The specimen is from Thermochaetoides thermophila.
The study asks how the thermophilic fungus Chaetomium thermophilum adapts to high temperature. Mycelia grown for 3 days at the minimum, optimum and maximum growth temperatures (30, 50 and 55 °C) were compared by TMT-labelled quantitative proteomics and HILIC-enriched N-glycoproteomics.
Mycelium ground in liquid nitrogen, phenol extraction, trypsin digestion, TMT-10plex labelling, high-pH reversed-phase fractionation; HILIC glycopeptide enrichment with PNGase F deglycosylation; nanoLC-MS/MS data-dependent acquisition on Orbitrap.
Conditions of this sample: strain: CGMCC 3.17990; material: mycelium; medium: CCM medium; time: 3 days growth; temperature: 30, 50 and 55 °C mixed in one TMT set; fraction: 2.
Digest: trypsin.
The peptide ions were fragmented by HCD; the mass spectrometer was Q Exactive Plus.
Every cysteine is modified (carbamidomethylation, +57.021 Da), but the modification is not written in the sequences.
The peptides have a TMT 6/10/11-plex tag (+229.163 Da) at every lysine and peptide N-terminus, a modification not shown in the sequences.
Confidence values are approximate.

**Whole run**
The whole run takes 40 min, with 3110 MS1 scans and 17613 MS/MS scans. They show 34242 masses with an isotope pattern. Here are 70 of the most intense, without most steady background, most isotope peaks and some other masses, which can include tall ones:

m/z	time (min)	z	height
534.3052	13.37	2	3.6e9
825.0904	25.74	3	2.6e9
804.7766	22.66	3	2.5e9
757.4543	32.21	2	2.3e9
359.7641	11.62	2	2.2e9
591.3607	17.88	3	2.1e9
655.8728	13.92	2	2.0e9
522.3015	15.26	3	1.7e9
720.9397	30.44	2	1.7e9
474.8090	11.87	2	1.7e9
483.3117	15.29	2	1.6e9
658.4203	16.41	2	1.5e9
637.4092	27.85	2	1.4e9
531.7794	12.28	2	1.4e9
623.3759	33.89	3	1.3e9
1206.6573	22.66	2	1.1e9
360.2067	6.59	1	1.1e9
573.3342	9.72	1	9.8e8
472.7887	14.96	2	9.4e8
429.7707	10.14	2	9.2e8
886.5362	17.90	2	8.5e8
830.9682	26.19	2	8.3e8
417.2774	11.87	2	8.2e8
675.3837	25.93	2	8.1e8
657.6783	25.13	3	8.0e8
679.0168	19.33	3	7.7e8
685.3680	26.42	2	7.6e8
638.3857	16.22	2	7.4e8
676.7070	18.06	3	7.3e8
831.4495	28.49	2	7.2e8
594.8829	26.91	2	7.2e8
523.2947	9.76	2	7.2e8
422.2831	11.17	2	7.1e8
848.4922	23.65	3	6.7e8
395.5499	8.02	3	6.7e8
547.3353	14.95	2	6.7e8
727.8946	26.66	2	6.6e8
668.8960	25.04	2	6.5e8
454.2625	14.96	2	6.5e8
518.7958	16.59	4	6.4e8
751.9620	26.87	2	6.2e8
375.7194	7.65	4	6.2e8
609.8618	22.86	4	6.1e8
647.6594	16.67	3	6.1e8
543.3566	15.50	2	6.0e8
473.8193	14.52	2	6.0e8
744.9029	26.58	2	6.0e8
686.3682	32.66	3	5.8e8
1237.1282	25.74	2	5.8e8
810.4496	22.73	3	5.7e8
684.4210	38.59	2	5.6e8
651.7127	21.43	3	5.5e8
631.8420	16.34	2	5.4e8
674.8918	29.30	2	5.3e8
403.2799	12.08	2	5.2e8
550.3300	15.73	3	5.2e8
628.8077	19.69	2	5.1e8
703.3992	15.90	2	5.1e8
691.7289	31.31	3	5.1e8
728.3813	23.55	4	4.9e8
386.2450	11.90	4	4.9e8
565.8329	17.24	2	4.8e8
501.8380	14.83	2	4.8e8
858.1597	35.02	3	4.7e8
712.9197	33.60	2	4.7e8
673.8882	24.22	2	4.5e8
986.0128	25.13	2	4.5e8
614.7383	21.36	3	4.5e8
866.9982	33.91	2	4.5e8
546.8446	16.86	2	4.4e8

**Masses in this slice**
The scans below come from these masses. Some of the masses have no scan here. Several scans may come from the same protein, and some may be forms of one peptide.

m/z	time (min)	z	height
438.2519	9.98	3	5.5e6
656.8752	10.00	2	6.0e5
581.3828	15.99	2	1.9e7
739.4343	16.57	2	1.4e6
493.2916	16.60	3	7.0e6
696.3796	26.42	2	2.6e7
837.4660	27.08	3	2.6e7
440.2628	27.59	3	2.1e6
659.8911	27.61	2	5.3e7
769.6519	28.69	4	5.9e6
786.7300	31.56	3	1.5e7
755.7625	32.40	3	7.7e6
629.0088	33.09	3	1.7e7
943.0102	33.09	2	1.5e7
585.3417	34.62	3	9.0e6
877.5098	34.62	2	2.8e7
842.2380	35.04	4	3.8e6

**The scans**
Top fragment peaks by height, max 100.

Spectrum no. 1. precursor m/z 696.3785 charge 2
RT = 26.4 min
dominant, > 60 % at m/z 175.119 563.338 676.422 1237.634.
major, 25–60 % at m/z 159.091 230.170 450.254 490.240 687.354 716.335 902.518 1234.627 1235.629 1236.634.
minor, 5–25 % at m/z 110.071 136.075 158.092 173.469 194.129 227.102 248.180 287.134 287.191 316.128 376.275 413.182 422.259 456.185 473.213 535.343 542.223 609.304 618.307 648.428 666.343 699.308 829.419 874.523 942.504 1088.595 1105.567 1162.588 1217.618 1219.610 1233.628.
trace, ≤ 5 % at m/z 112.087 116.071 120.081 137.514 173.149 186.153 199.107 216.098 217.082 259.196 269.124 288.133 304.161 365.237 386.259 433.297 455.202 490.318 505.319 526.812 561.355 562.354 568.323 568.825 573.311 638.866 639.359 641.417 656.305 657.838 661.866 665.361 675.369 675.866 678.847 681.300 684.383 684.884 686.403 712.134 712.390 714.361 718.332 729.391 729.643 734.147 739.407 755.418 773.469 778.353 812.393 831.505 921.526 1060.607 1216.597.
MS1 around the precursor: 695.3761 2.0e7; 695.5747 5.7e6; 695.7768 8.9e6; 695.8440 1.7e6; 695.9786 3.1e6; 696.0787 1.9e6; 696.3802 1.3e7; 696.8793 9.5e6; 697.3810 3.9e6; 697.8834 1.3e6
Hits:
#1 GYILPEWER (prob. 99%)
Protein: Uncharacterized protein (CTHT_0070380, G0SHK7, Chaetomium thermophilum)
Peak identities:
mz,ion
112.087,immonium R-NH3
136.075,immonium Y
158.092,y1-NH3
159.091,immonium W
175.119,y1
199.107,internal PE-CO
227.102,internal PE
230.170,cleaved tag
259.196,a1
287.134,y2-NH3
287.191,b1
288.133,internal EW-CO
304.161,y2
316.128,internal EW
413.182,internal PEW
422.259,a2
450.254,b2
473.213,y3-NH3
490.240,y3
535.343,a3
542.223,internal PEWE
563.338,b3
648.428,a4
676.422,b4
699.308,y5-NH3
716.335,y5
773.469,b5
812.393,y6-NH3
829.419,y6
874.523,a6
902.518,b6
942.504,y7
1060.607,a7
1088.595,b7
1105.567,y8

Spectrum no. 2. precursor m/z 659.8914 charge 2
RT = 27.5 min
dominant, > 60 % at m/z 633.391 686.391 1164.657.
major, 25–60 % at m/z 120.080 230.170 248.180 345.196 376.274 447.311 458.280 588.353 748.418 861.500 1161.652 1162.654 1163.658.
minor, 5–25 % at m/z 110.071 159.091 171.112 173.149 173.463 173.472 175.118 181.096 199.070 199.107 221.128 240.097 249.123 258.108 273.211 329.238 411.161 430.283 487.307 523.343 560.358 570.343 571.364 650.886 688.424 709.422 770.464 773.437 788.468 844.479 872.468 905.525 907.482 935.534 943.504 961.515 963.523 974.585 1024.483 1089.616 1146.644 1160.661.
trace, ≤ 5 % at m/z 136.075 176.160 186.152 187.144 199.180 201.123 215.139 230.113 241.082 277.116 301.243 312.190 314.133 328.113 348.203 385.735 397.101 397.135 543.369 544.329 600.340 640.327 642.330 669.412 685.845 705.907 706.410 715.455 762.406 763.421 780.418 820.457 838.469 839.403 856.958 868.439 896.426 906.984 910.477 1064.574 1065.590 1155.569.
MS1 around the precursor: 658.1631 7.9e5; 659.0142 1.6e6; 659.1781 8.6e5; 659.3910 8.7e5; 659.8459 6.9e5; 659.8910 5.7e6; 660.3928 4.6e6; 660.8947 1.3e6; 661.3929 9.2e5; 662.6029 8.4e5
Hits:
#1 DIIDWAK (prob. 99%)
Protein: Uncharacterized protein (CTHT_0070380, G0SHK7, Chaetomium thermophilum)
Peak identities:
mz,ion
159.091,immonium W
230.170,cleaved tag
345.196,b1
376.274,y1
430.283,a2
447.311,y2
458.280,b2
543.369,a3
571.364,b3
633.391,y3
650.886,parent-H2O^2
686.391,b4
748.418,y4
844.479,y5-NH3
861.500,y5
872.468,b5
943.504,b6
974.585,y6

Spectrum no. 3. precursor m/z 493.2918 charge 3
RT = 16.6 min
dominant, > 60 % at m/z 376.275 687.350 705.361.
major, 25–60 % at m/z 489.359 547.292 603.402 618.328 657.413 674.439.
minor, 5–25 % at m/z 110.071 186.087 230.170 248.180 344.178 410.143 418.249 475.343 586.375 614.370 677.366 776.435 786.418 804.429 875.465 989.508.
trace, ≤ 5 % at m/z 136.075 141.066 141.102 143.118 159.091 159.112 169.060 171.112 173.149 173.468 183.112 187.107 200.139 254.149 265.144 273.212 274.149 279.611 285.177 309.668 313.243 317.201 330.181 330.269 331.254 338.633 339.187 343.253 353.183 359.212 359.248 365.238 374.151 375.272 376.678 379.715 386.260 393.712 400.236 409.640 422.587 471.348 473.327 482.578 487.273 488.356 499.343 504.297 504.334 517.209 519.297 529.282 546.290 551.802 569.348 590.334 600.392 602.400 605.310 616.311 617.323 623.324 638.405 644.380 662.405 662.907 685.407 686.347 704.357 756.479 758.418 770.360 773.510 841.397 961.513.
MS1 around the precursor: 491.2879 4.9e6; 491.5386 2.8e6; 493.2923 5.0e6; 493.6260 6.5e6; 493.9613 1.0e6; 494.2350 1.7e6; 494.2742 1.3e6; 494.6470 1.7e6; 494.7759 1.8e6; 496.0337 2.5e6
Hits:
#1 STEASVANLK (prob. 99%)
Protein: Small ribosomal subunit protein uS5m (CTHT_0005690, G0RY75, Chaetomium thermophilum)
Peak identities:
mz,ion
143.118,internal VA-CO
159.112,internal SV-CO
171.112,internal VA
186.087,internal AN
187.107,internal SV
230.170,cleaved tag
317.201,b1
359.248,y1-NH3
376.275,y1
400.236,b2-H2O
418.249,b2
471.348,y2-H2O
489.359,y2
519.297,a3
529.282,b3-H2O
547.292,b3
586.375,y3-NH3
590.334,a4
603.402,y3
618.328,b4
657.413,y4-NH3
674.439,y4
677.366,a5
687.350,b5-H2O
705.361,b5
756.479,y5-NH3
773.510,y5
776.435,a6
786.418,b6-H2O
804.429,b6
875.465,b7
961.513,a8
989.508,b8

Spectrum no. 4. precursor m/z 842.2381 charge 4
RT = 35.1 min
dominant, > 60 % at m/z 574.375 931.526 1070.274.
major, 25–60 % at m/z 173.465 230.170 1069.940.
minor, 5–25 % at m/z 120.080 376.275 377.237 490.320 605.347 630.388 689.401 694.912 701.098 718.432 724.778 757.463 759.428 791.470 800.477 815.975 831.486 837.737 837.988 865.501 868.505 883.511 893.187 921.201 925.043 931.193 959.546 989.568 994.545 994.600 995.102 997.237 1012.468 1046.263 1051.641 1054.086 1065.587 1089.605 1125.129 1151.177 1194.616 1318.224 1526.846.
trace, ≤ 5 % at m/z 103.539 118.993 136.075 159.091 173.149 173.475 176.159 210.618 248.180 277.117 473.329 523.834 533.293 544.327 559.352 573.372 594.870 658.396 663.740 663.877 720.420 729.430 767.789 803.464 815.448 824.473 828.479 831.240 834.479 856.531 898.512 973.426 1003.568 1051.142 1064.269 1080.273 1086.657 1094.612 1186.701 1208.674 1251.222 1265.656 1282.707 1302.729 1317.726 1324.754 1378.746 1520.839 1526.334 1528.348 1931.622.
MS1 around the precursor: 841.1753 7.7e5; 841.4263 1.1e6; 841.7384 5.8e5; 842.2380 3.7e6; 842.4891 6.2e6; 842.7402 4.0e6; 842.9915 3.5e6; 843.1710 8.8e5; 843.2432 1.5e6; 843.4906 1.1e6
Hits:
#1 FIDIFEAEAIKIEEAAAKDPTK (prob. 99%)
Protein: GMP synthase [glutamine-hydrolyzing] (CTHT_0036600, G0S7K1, Chaetomium thermophilum)
Peak identities:
mz,ion
120.080,immonium F
230.170,cleaved tag
277.117,internal FE
376.275,y1
377.237,b1
490.320,b2
523.834,y5^2
544.327,internal AKD
559.352,y6^2
574.375,y3
594.870,y7^2
605.347,b3
630.388,y8^2
689.401,y4
694.912,y9^2
701.098,y13^3
718.432,b4
724.778,y14^3
729.430,internal KIEE
759.428,y10^2
767.789,y15^3
791.470,y16^3
815.975,y11^2
834.479,y17^3
837.737,parent-H2O^4
837.988,parent-NH3^4
865.501,b5
868.505,b11^2
883.511,y18^3
893.187,b18^3
921.201,y19^3
925.043,b12^2
931.526,b19^3
959.546,y20^3
989.568,b13^2
994.545,b6
994.600,y12^2
995.102,y12^2 M+1
997.237,y21^3
1051.142,y13^2
1051.641,y13^2 M+1
1054.086,b14^2
1065.587,b7
1086.657,y14^2
1089.605,b15^2
1125.129,b16^2
1151.177,y15^2
1186.701,y16^2
1194.616,b8
1251.222,y17^2
1265.656,b9
1324.754,y18^2
1378.746,b10

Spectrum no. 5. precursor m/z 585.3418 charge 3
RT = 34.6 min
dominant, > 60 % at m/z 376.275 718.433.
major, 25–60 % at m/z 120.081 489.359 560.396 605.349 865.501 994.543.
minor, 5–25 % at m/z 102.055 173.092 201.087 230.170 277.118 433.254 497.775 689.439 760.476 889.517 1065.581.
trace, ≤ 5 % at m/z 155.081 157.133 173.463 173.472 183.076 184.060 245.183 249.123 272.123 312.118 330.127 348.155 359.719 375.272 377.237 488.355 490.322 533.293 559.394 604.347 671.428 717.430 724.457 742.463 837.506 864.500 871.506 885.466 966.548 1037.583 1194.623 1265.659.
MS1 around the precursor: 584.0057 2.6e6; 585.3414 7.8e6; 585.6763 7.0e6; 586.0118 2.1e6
Against scan 4, this peptide measures about 1611.92 Da lighter. Recurring here: scan 4's b3, b4, b5, b6, b7, b8, b9 and y1. Moved by the same mass, divided by the ion's charge: that scan's y13^2 to 245.183 (y2^2 here).
Hits:
#1 FIDIFEAEAIK (prob. 99%)
Protein: GMP synthase [glutamine-hydrolyzing] (CTHT_0036600, G0S7K1, Chaetomium thermophilum)
Peak identities:
mz,ion
102.055,immonium E
120.081,immonium F
173.092,internal EA-CO
183.076,internal EA-H2O
201.087,internal EA
230.170,cleaved tag
245.183,y2^2
249.123,internal FE-CO
272.123,internal AEA
277.118,internal FE
312.118,internal EAE-H2O
330.127,internal EAE
348.155,internal FEA
376.275,y1
377.237,b1
489.359,y2
490.322,b2
560.396,y3
605.349,b3
671.428,y4-H2O
689.439,y4
718.433,b4
742.463,y5-H2O
760.476,y5
837.506,a5
865.501,b5
871.506,y6-H2O
889.517,y6
966.548,a6
994.543,b6
1037.583,a7
1065.581,b7
1194.623,b8
1265.659,b9

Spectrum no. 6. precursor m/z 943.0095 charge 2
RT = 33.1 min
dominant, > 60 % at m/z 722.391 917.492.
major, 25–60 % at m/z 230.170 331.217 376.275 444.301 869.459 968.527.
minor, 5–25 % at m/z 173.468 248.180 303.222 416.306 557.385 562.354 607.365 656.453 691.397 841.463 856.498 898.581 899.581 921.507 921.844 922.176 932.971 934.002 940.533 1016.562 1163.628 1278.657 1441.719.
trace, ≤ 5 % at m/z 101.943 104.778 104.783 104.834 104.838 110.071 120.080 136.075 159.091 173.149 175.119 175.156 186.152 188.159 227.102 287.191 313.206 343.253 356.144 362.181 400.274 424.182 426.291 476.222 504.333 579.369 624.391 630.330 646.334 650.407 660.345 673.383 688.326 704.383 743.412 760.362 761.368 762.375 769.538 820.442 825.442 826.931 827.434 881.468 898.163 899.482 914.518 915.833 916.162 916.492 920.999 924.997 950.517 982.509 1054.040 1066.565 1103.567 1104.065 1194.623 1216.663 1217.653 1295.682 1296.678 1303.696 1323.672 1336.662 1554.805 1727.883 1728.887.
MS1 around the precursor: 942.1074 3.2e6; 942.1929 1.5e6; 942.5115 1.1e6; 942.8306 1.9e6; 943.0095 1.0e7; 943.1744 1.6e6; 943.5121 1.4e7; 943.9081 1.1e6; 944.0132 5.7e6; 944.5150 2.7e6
Hits:
#1 TLYDFVPEEWK (prob. 99%)
Protein: Small ribosomal subunit protein uS5m (CTHT_0005690, G0RY75, Chaetomium thermophilum)
Peak identities:
mz,ion
120.080,immonium F
136.075,immonium Y
159.091,immonium W
227.102,internal PE
230.170,cleaved tag
303.222,a1
331.217,b1
356.144,internal PEE
376.275,y1
416.306,a2
426.291,b2-H2O
444.301,b2
562.354,y2
579.369,a3
607.365,b3
673.383,y3-H2O
691.397,y3
704.383,b4-H2O
722.391,b4
820.442,y4
841.463,a5
869.459,b5
899.482,y5-H2O
917.492,y5
934.002,parent-H2O^2
940.533,a6
950.517,b6-H2O
968.527,b6
1016.562,y6
1163.628,y7
1194.623,b8
1278.657,y8
1323.672,b9
1441.719,y9
1554.805,y10

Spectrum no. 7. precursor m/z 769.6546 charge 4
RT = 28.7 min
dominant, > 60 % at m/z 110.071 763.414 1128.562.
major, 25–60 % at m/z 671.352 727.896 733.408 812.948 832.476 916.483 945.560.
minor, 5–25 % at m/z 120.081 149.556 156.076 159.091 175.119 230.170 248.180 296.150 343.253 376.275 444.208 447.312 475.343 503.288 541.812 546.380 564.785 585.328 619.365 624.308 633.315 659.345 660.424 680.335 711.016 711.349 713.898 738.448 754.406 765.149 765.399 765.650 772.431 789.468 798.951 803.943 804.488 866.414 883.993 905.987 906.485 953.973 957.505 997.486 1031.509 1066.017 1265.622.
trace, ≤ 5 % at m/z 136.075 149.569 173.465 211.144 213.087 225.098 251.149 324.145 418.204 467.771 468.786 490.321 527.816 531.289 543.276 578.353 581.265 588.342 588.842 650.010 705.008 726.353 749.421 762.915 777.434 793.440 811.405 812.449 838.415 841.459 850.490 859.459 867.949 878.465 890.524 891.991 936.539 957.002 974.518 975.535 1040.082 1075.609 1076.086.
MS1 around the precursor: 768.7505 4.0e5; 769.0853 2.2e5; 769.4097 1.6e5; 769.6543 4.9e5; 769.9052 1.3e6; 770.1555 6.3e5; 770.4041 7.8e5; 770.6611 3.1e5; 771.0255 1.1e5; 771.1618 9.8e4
Hits:
#1 LFEGGVLHSGDLAVWHPDGSIQIQDR (prob. 90%)
Protein: Uncharacterized protein (CTHT_0070380, G0SHK7, Chaetomium thermophilum)
Peak identities:
mz,ion
110.071,immonium H
120.081,immonium F
159.091,immonium W
175.119,y1
213.087,internal PD
225.098,internal HS
230.170,cleaved tag
251.149,internal LH
296.150,internal WH-CO
324.145,internal WH
343.253,b1
418.204,y3
490.321,b2
531.289,y4
541.812,b8^2
564.785,y10^2
585.328,b9^2
619.365,b3
624.308,y11-H2O^2
633.315,y11^2
650.010,b16^3
659.345,y5
671.352,b11^2
711.016,y19^3
711.349,y19^3 M+1
726.353,y12^2
727.896,b12^2
733.408,b5
763.414,b13^2
765.149,parent-H2O^4
765.399,parent-NH3^4
765.650,parent-NH3^4 M+1
772.431,y6
803.943,b14-H2O^2
811.405,y14^2
812.948,b14^2
832.476,b6
841.459,y7-H2O
859.459,y7
867.949,y15^2
905.987,b15^2
906.485,b15^2 M+1
916.483,y8
945.560,b7
953.973,y17^2
974.518,b16^2
997.486,y18^2
1031.509,y9
1066.017,y19^2
1128.562,y10
1265.622,y11

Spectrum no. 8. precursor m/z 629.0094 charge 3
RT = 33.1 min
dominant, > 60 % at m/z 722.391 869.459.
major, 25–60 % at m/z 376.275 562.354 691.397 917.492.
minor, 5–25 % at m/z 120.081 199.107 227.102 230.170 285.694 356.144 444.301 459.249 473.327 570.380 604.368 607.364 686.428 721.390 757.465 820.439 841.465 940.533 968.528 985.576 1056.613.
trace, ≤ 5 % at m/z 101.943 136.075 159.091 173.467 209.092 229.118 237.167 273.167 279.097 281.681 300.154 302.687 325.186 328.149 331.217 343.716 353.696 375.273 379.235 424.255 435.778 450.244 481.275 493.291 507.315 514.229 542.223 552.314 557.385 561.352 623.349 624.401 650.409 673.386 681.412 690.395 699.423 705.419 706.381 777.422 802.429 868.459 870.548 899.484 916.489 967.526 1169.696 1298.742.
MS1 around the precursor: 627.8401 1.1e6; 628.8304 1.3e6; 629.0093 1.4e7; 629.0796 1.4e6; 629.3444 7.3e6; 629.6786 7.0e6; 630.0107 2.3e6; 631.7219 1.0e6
Same neutral mass as scan 6, in a different charge state and at about the same time. Recurring here: that scan's b4, b5, b6, y1, y2, y3, y4 and y5.
Hits:
#1 TLYDFVPEEWK (prob. 99%)
Protein: Small ribosomal subunit protein uS5m (CTHT_0005690, G0RY75, Chaetomium thermophilum)
Peak identities:
mz,ion
120.081,immonium F
136.075,immonium Y
159.091,immonium W
199.107,internal PE-CO
209.092,internal PE-H2O
227.102,internal PE
230.170,cleaved tag
273.167,y2-NH3^2
279.097,internal YD
281.681,y2^2
331.217,b1
356.144,internal PEE
376.275,y1
444.301,b2
450.244,y5-H2O^2
459.249,y5^2
542.223,internal PEEW
562.354,y2
607.364,b3
673.386,y3-H2O
691.397,y3
722.391,b4
802.429,y4-H2O
820.439,y4
841.465,a5
869.459,b5
899.484,y5-H2O
917.492,y5
940.533,a6
968.528,b6

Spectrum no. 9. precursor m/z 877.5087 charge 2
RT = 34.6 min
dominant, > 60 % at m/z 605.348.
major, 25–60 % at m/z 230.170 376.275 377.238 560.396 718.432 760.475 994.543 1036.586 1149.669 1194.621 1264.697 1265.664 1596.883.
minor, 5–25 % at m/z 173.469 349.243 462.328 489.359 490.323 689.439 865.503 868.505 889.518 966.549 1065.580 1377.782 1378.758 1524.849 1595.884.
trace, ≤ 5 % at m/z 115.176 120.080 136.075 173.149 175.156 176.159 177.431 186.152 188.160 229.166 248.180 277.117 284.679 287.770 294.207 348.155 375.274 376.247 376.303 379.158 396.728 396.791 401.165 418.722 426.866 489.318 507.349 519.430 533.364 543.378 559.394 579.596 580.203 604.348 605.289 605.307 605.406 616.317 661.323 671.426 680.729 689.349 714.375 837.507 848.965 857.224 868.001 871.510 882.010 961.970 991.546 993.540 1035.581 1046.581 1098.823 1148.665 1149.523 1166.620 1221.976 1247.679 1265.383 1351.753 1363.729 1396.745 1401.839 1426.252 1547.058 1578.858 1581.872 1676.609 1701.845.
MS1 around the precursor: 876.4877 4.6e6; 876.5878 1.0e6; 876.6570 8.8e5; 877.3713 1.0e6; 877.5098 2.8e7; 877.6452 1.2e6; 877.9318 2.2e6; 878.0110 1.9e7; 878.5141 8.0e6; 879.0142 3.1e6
The same neutral mass as scan 5, at another charge and at about the same time. Shared peaks include that scan's b8, b9, y1, y2, y3, y4, y5 and y6.
Hits:
#1 FIDIFEAEAIK (prob. 99%)
Protein: GMP synthase [glutamine-hydrolyzing] (CTHT_0036600, G0S7K1, Chaetomium thermophilum)
Peak identities:
mz,ion
120.080,immonium F
230.170,cleaved tag
277.117,internal FE
348.155,internal FEA
349.243,a1
376.275,y1
377.238,b1
401.165,internal EAEA
462.328,a2
489.359,y2
490.323,b2
560.396,y3
605.348,b3
671.426,y4-H2O
689.439,y4
718.432,b4
760.475,y5
837.507,a5
865.503,b5
868.505,parent-H2O^2
871.510,y6-H2O
889.518,y6
966.549,a6
994.543,b6
1036.586,y7
1065.580,b7
1149.669,y8
1166.620,a8
1194.621,b8
1247.679,y9-NH3
1264.697,y9
1265.664,b9
1377.782,y10

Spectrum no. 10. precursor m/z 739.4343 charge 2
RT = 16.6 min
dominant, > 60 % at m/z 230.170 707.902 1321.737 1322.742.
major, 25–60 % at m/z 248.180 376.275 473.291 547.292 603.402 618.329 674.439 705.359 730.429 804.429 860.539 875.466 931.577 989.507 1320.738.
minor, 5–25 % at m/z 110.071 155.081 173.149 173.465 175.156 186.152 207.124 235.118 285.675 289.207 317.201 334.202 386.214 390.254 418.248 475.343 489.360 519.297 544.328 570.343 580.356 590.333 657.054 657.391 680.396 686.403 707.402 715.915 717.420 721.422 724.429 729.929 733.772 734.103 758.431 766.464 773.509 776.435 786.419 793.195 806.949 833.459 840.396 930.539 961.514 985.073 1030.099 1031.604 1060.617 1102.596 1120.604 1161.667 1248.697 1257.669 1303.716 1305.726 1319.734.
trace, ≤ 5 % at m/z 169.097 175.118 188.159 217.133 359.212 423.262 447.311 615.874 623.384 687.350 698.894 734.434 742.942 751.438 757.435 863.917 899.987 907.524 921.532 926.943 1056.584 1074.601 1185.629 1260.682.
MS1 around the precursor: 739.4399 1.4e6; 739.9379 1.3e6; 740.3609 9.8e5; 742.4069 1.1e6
Same neutral mass as scan 3, in a different charge state and at about the same time. The peaks in common include that scan's b6, b7, b8, y1, y2, y3, y4 and y5.
Hits:
#1 STEASVANLK (prob. 99%)
Protein: Small ribosomal subunit protein uS5m (CTHT_0005690, G0RY75, Chaetomium thermophilum)
Peak identities:
mz,ion
230.170,cleaved tag
289.207,a1
317.201,b1
376.275,y1
390.254,a2
418.248,b2
489.360,y2
519.297,a3
547.292,b3
590.333,a4
603.402,y3
618.329,b4
674.439,y4
687.350,b5-H2O
705.359,b5
730.429,parent-H2O^2
773.509,y5
776.435,a6
786.419,b6-H2O
804.429,b6
860.539,y6
875.466,b7
931.577,y7
961.514,a8
989.507,b8
1060.617,y8
1074.601,a9
1102.596,b9
1161.667,y9

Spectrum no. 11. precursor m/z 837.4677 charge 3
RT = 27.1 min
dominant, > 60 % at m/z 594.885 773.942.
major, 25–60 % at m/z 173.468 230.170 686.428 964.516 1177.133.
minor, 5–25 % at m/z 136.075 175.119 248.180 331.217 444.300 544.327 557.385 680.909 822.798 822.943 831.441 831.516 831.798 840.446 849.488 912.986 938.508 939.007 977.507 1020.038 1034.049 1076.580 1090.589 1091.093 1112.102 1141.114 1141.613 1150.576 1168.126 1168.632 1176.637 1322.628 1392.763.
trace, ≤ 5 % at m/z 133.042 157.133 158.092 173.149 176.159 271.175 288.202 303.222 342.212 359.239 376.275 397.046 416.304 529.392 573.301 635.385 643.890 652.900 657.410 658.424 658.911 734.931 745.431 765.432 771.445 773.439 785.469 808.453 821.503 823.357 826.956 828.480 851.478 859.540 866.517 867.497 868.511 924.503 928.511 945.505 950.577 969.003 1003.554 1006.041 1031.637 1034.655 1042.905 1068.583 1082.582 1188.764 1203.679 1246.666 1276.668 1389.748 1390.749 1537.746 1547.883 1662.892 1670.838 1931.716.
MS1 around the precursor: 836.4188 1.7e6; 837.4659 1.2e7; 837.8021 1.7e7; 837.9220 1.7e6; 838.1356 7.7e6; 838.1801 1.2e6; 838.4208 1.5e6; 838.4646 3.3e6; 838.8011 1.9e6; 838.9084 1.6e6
Hits:
#1 TLIEYN(deam)GEGDKPVYLAIR (prob. 99%)
Protein: Putative heme binding protein (CTHT_0035090, G0S6P2, Chaetomium thermophilum)
Peak identities:
mz,ion
136.075,immonium Y
158.092,y1-NH3
175.119,y1
230.170,cleaved tag
271.175,y2-NH3
288.202,y2
303.222,a1
331.217,b1
342.212,y3-NH3
359.239,y3
416.304,a2
444.300,b2
529.392,a3
557.385,b3
594.885,y8^2
635.385,y5
643.890,y9-NH3^2
680.909,y10^2
686.428,b4
745.431,y11^2
765.432,y12-NH3^2
773.942,y12^2
822.943,y13-NH3^2
831.798,parent-NH3^3
840.446,b11^2
849.488,b5
912.986,y14^2
938.508,b13^2
939.007,b13^2 M+1
964.516,b6
969.003,y15-NH3^2
977.507,y15^2
1020.038,b14^2
1034.049,y16^2
1076.580,b15^2
1090.589,y17^2
1091.093,y17^2 M+1
1112.102,b16^2
1150.576,b8
1168.632,b17^2
1188.764,y8
1322.628,b10

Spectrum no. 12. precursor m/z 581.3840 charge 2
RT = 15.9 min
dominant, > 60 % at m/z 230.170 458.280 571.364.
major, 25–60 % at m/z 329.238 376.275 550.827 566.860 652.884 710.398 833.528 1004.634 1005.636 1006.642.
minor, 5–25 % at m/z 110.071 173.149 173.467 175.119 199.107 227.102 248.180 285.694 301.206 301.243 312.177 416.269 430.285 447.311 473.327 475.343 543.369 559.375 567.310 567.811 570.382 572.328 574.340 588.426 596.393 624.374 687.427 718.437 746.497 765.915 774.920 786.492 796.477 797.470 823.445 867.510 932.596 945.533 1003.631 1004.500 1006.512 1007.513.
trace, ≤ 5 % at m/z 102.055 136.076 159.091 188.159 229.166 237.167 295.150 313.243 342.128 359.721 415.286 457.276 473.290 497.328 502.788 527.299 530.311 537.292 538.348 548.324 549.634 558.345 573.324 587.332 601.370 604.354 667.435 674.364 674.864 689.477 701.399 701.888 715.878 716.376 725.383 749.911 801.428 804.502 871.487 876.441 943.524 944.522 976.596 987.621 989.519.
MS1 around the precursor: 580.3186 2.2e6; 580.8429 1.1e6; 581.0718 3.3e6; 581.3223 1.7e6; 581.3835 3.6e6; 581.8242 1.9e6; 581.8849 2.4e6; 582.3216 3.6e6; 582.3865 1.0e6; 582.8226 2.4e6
Hits:
#1 VSGTIVK (prob. 99%)
Protein: Small ribosomal subunit protein uS5m (CTHT_0005690, G0RY75, Chaetomium thermophilum)
Peak identities:
mz,ion
230.170,cleaved tag
301.243,a1
329.238,b1
376.275,y1
416.269,b2
473.290,b3
475.343,y2
574.340,b4
588.426,y3
687.427,b5
689.477,y4
746.497,y5
786.492,b6
833.528,y6

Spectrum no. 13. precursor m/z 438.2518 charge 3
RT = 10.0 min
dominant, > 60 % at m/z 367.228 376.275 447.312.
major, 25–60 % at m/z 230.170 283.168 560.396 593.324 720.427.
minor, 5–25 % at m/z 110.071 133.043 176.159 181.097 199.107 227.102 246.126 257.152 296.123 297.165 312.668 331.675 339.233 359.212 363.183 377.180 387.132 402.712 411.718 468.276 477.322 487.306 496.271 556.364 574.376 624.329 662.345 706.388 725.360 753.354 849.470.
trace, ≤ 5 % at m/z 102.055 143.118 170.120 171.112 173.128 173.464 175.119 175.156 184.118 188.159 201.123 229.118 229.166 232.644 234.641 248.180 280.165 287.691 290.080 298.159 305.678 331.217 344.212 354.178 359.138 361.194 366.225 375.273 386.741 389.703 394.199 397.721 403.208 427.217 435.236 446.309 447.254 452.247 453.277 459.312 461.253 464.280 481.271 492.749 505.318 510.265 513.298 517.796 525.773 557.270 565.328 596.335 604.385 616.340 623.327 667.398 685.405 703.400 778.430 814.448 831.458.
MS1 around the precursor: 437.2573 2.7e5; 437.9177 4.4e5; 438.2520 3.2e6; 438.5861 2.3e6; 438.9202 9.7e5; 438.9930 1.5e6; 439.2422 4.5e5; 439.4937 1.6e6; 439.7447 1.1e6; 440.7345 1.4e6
Hits:
#1 HPECLAK (prob. 99%)
Protein: Uncharacterized protein (CTHT_0057700, G0SCL9, Chaetomium thermophilum)
Peak identities:
mz,ion
102.055,immonium E
110.071,immonium H
133.043,immonium C(cam)
184.118,b1^2
199.107,internal PE-CO
227.102,internal PE
230.170,cleaved tag
232.644,b2^2
290.080,internal EC
297.165,b3^2
339.233,a1
367.228,b1
376.275,y1
377.180,b4^2
387.132,internal PEC
447.312,y2
464.280,b2
560.396,y3
565.328,a3
593.324,b3
703.400,y4-NH3
720.427,y4
725.360,a4
753.354,b4
831.458,y5-H2O
849.470,y5

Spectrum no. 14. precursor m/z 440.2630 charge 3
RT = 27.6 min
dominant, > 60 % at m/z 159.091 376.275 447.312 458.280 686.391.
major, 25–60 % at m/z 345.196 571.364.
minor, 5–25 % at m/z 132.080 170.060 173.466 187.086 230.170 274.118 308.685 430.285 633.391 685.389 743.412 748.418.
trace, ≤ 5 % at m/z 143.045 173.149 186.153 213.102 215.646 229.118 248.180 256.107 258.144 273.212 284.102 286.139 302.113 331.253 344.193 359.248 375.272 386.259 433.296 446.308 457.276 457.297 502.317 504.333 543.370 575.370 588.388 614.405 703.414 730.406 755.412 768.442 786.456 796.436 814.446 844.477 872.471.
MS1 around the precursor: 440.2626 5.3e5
The same neutral mass as scan 2, at another charge and at about the same time. The peaks in common include that scan's b2, b3, b4, b5, y1, y2, y3 and y4.
Hits:
#1 DIIDWAK (prob. 99%)
Protein: Uncharacterized protein (CTHT_0070380, G0SHK7, Chaetomium thermophilum)
Peak identities:
mz,ion
159.091,immonium W
215.646,y2-NH3^2
229.118,internal ID
230.170,cleaved tag
274.118,internal DW-CO
302.113,internal DW
308.685,y3-NH3^2
345.196,b1
359.248,y1-NH3
376.275,y1
430.285,a2
447.312,y2
458.280,b2
543.370,a3
571.364,b3
633.391,y3
686.391,b4
730.406,y4-H2O
748.418,y4
844.477,y5-NH3
872.471,b5

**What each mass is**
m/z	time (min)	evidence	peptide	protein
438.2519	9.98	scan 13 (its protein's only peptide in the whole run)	HPECLAK	Uncharacterized protein (G0SCL9) (rests on one peptide)
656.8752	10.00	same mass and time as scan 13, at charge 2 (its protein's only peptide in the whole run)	HPECLAK	Uncharacterized protein (G0SCL9) (rests on one peptide)
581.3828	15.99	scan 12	VSGTIVK	Small ribosomal subunit protein uS5m (G0RY75)
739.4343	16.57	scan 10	STEASVANLK	Small ribosomal subunit protein uS5m (G0RY75)
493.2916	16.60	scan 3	STEASVANLK	Small ribosomal subunit protein uS5m (G0RY75)
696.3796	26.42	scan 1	GYILPEWER	Uncharacterized protein (G0SHK7)
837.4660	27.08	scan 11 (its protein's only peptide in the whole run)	TLIEYN(deam)GEGDKPVYLAIR	Putative heme binding protein (G0S6P2) (rests on one peptide)
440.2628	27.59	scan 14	DIIDWAK	Uncharacterized protein (G0SHK7)
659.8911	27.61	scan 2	DIIDWAK	Uncharacterized protein (G0SHK7)
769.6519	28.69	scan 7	LFEGGVLHSGDLAVWHPDGSIQIQDR	Uncharacterized protein (G0SHK7)
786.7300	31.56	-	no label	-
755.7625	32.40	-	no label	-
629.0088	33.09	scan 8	TLYDFVPEEWK	Small ribosomal subunit protein uS5m (G0RY75)
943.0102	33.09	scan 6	TLYDFVPEEWK	Small ribosomal subunit protein uS5m (G0RY75)
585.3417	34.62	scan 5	FIDIFEAEAIK	GMP synthase [glutamine-hydrolyzing] (G0S7K1)
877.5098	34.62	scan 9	FIDIFEAEAIK	GMP synthase [glutamine-hydrolyzing] (G0S7K1)
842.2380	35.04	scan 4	FIDIFEAEAIKIEEAAAKDPTK	GMP synthase [glutamine-hydrolyzing] (G0S7K1)

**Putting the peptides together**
- Scans 1, 2, 7 and 14: 3 peptides of Uncharacterized protein (CTHT_0070380, G0SHK7, Chaetomium thermophilum). These scans cover residues 364-372, 441-466 and 528-534 of its 582 residues.
- Scans 3, 6, 8, 10 and 12: 3 peptides of Small ribosomal subunit protein uS5m (CTHT_0005690, G0RY75, Chaetomium thermophilum). These scans cover residues 201-211, 368-377 and 405-411 of its 490 residues.
- Scans 4, 5 and 9: 2 peptides of GMP synthase [glutamine-hydrolyzing] (CTHT_0036600, G0S7K1, Chaetomium thermophilum). These scans cover residues 313-334 of its 538 residues.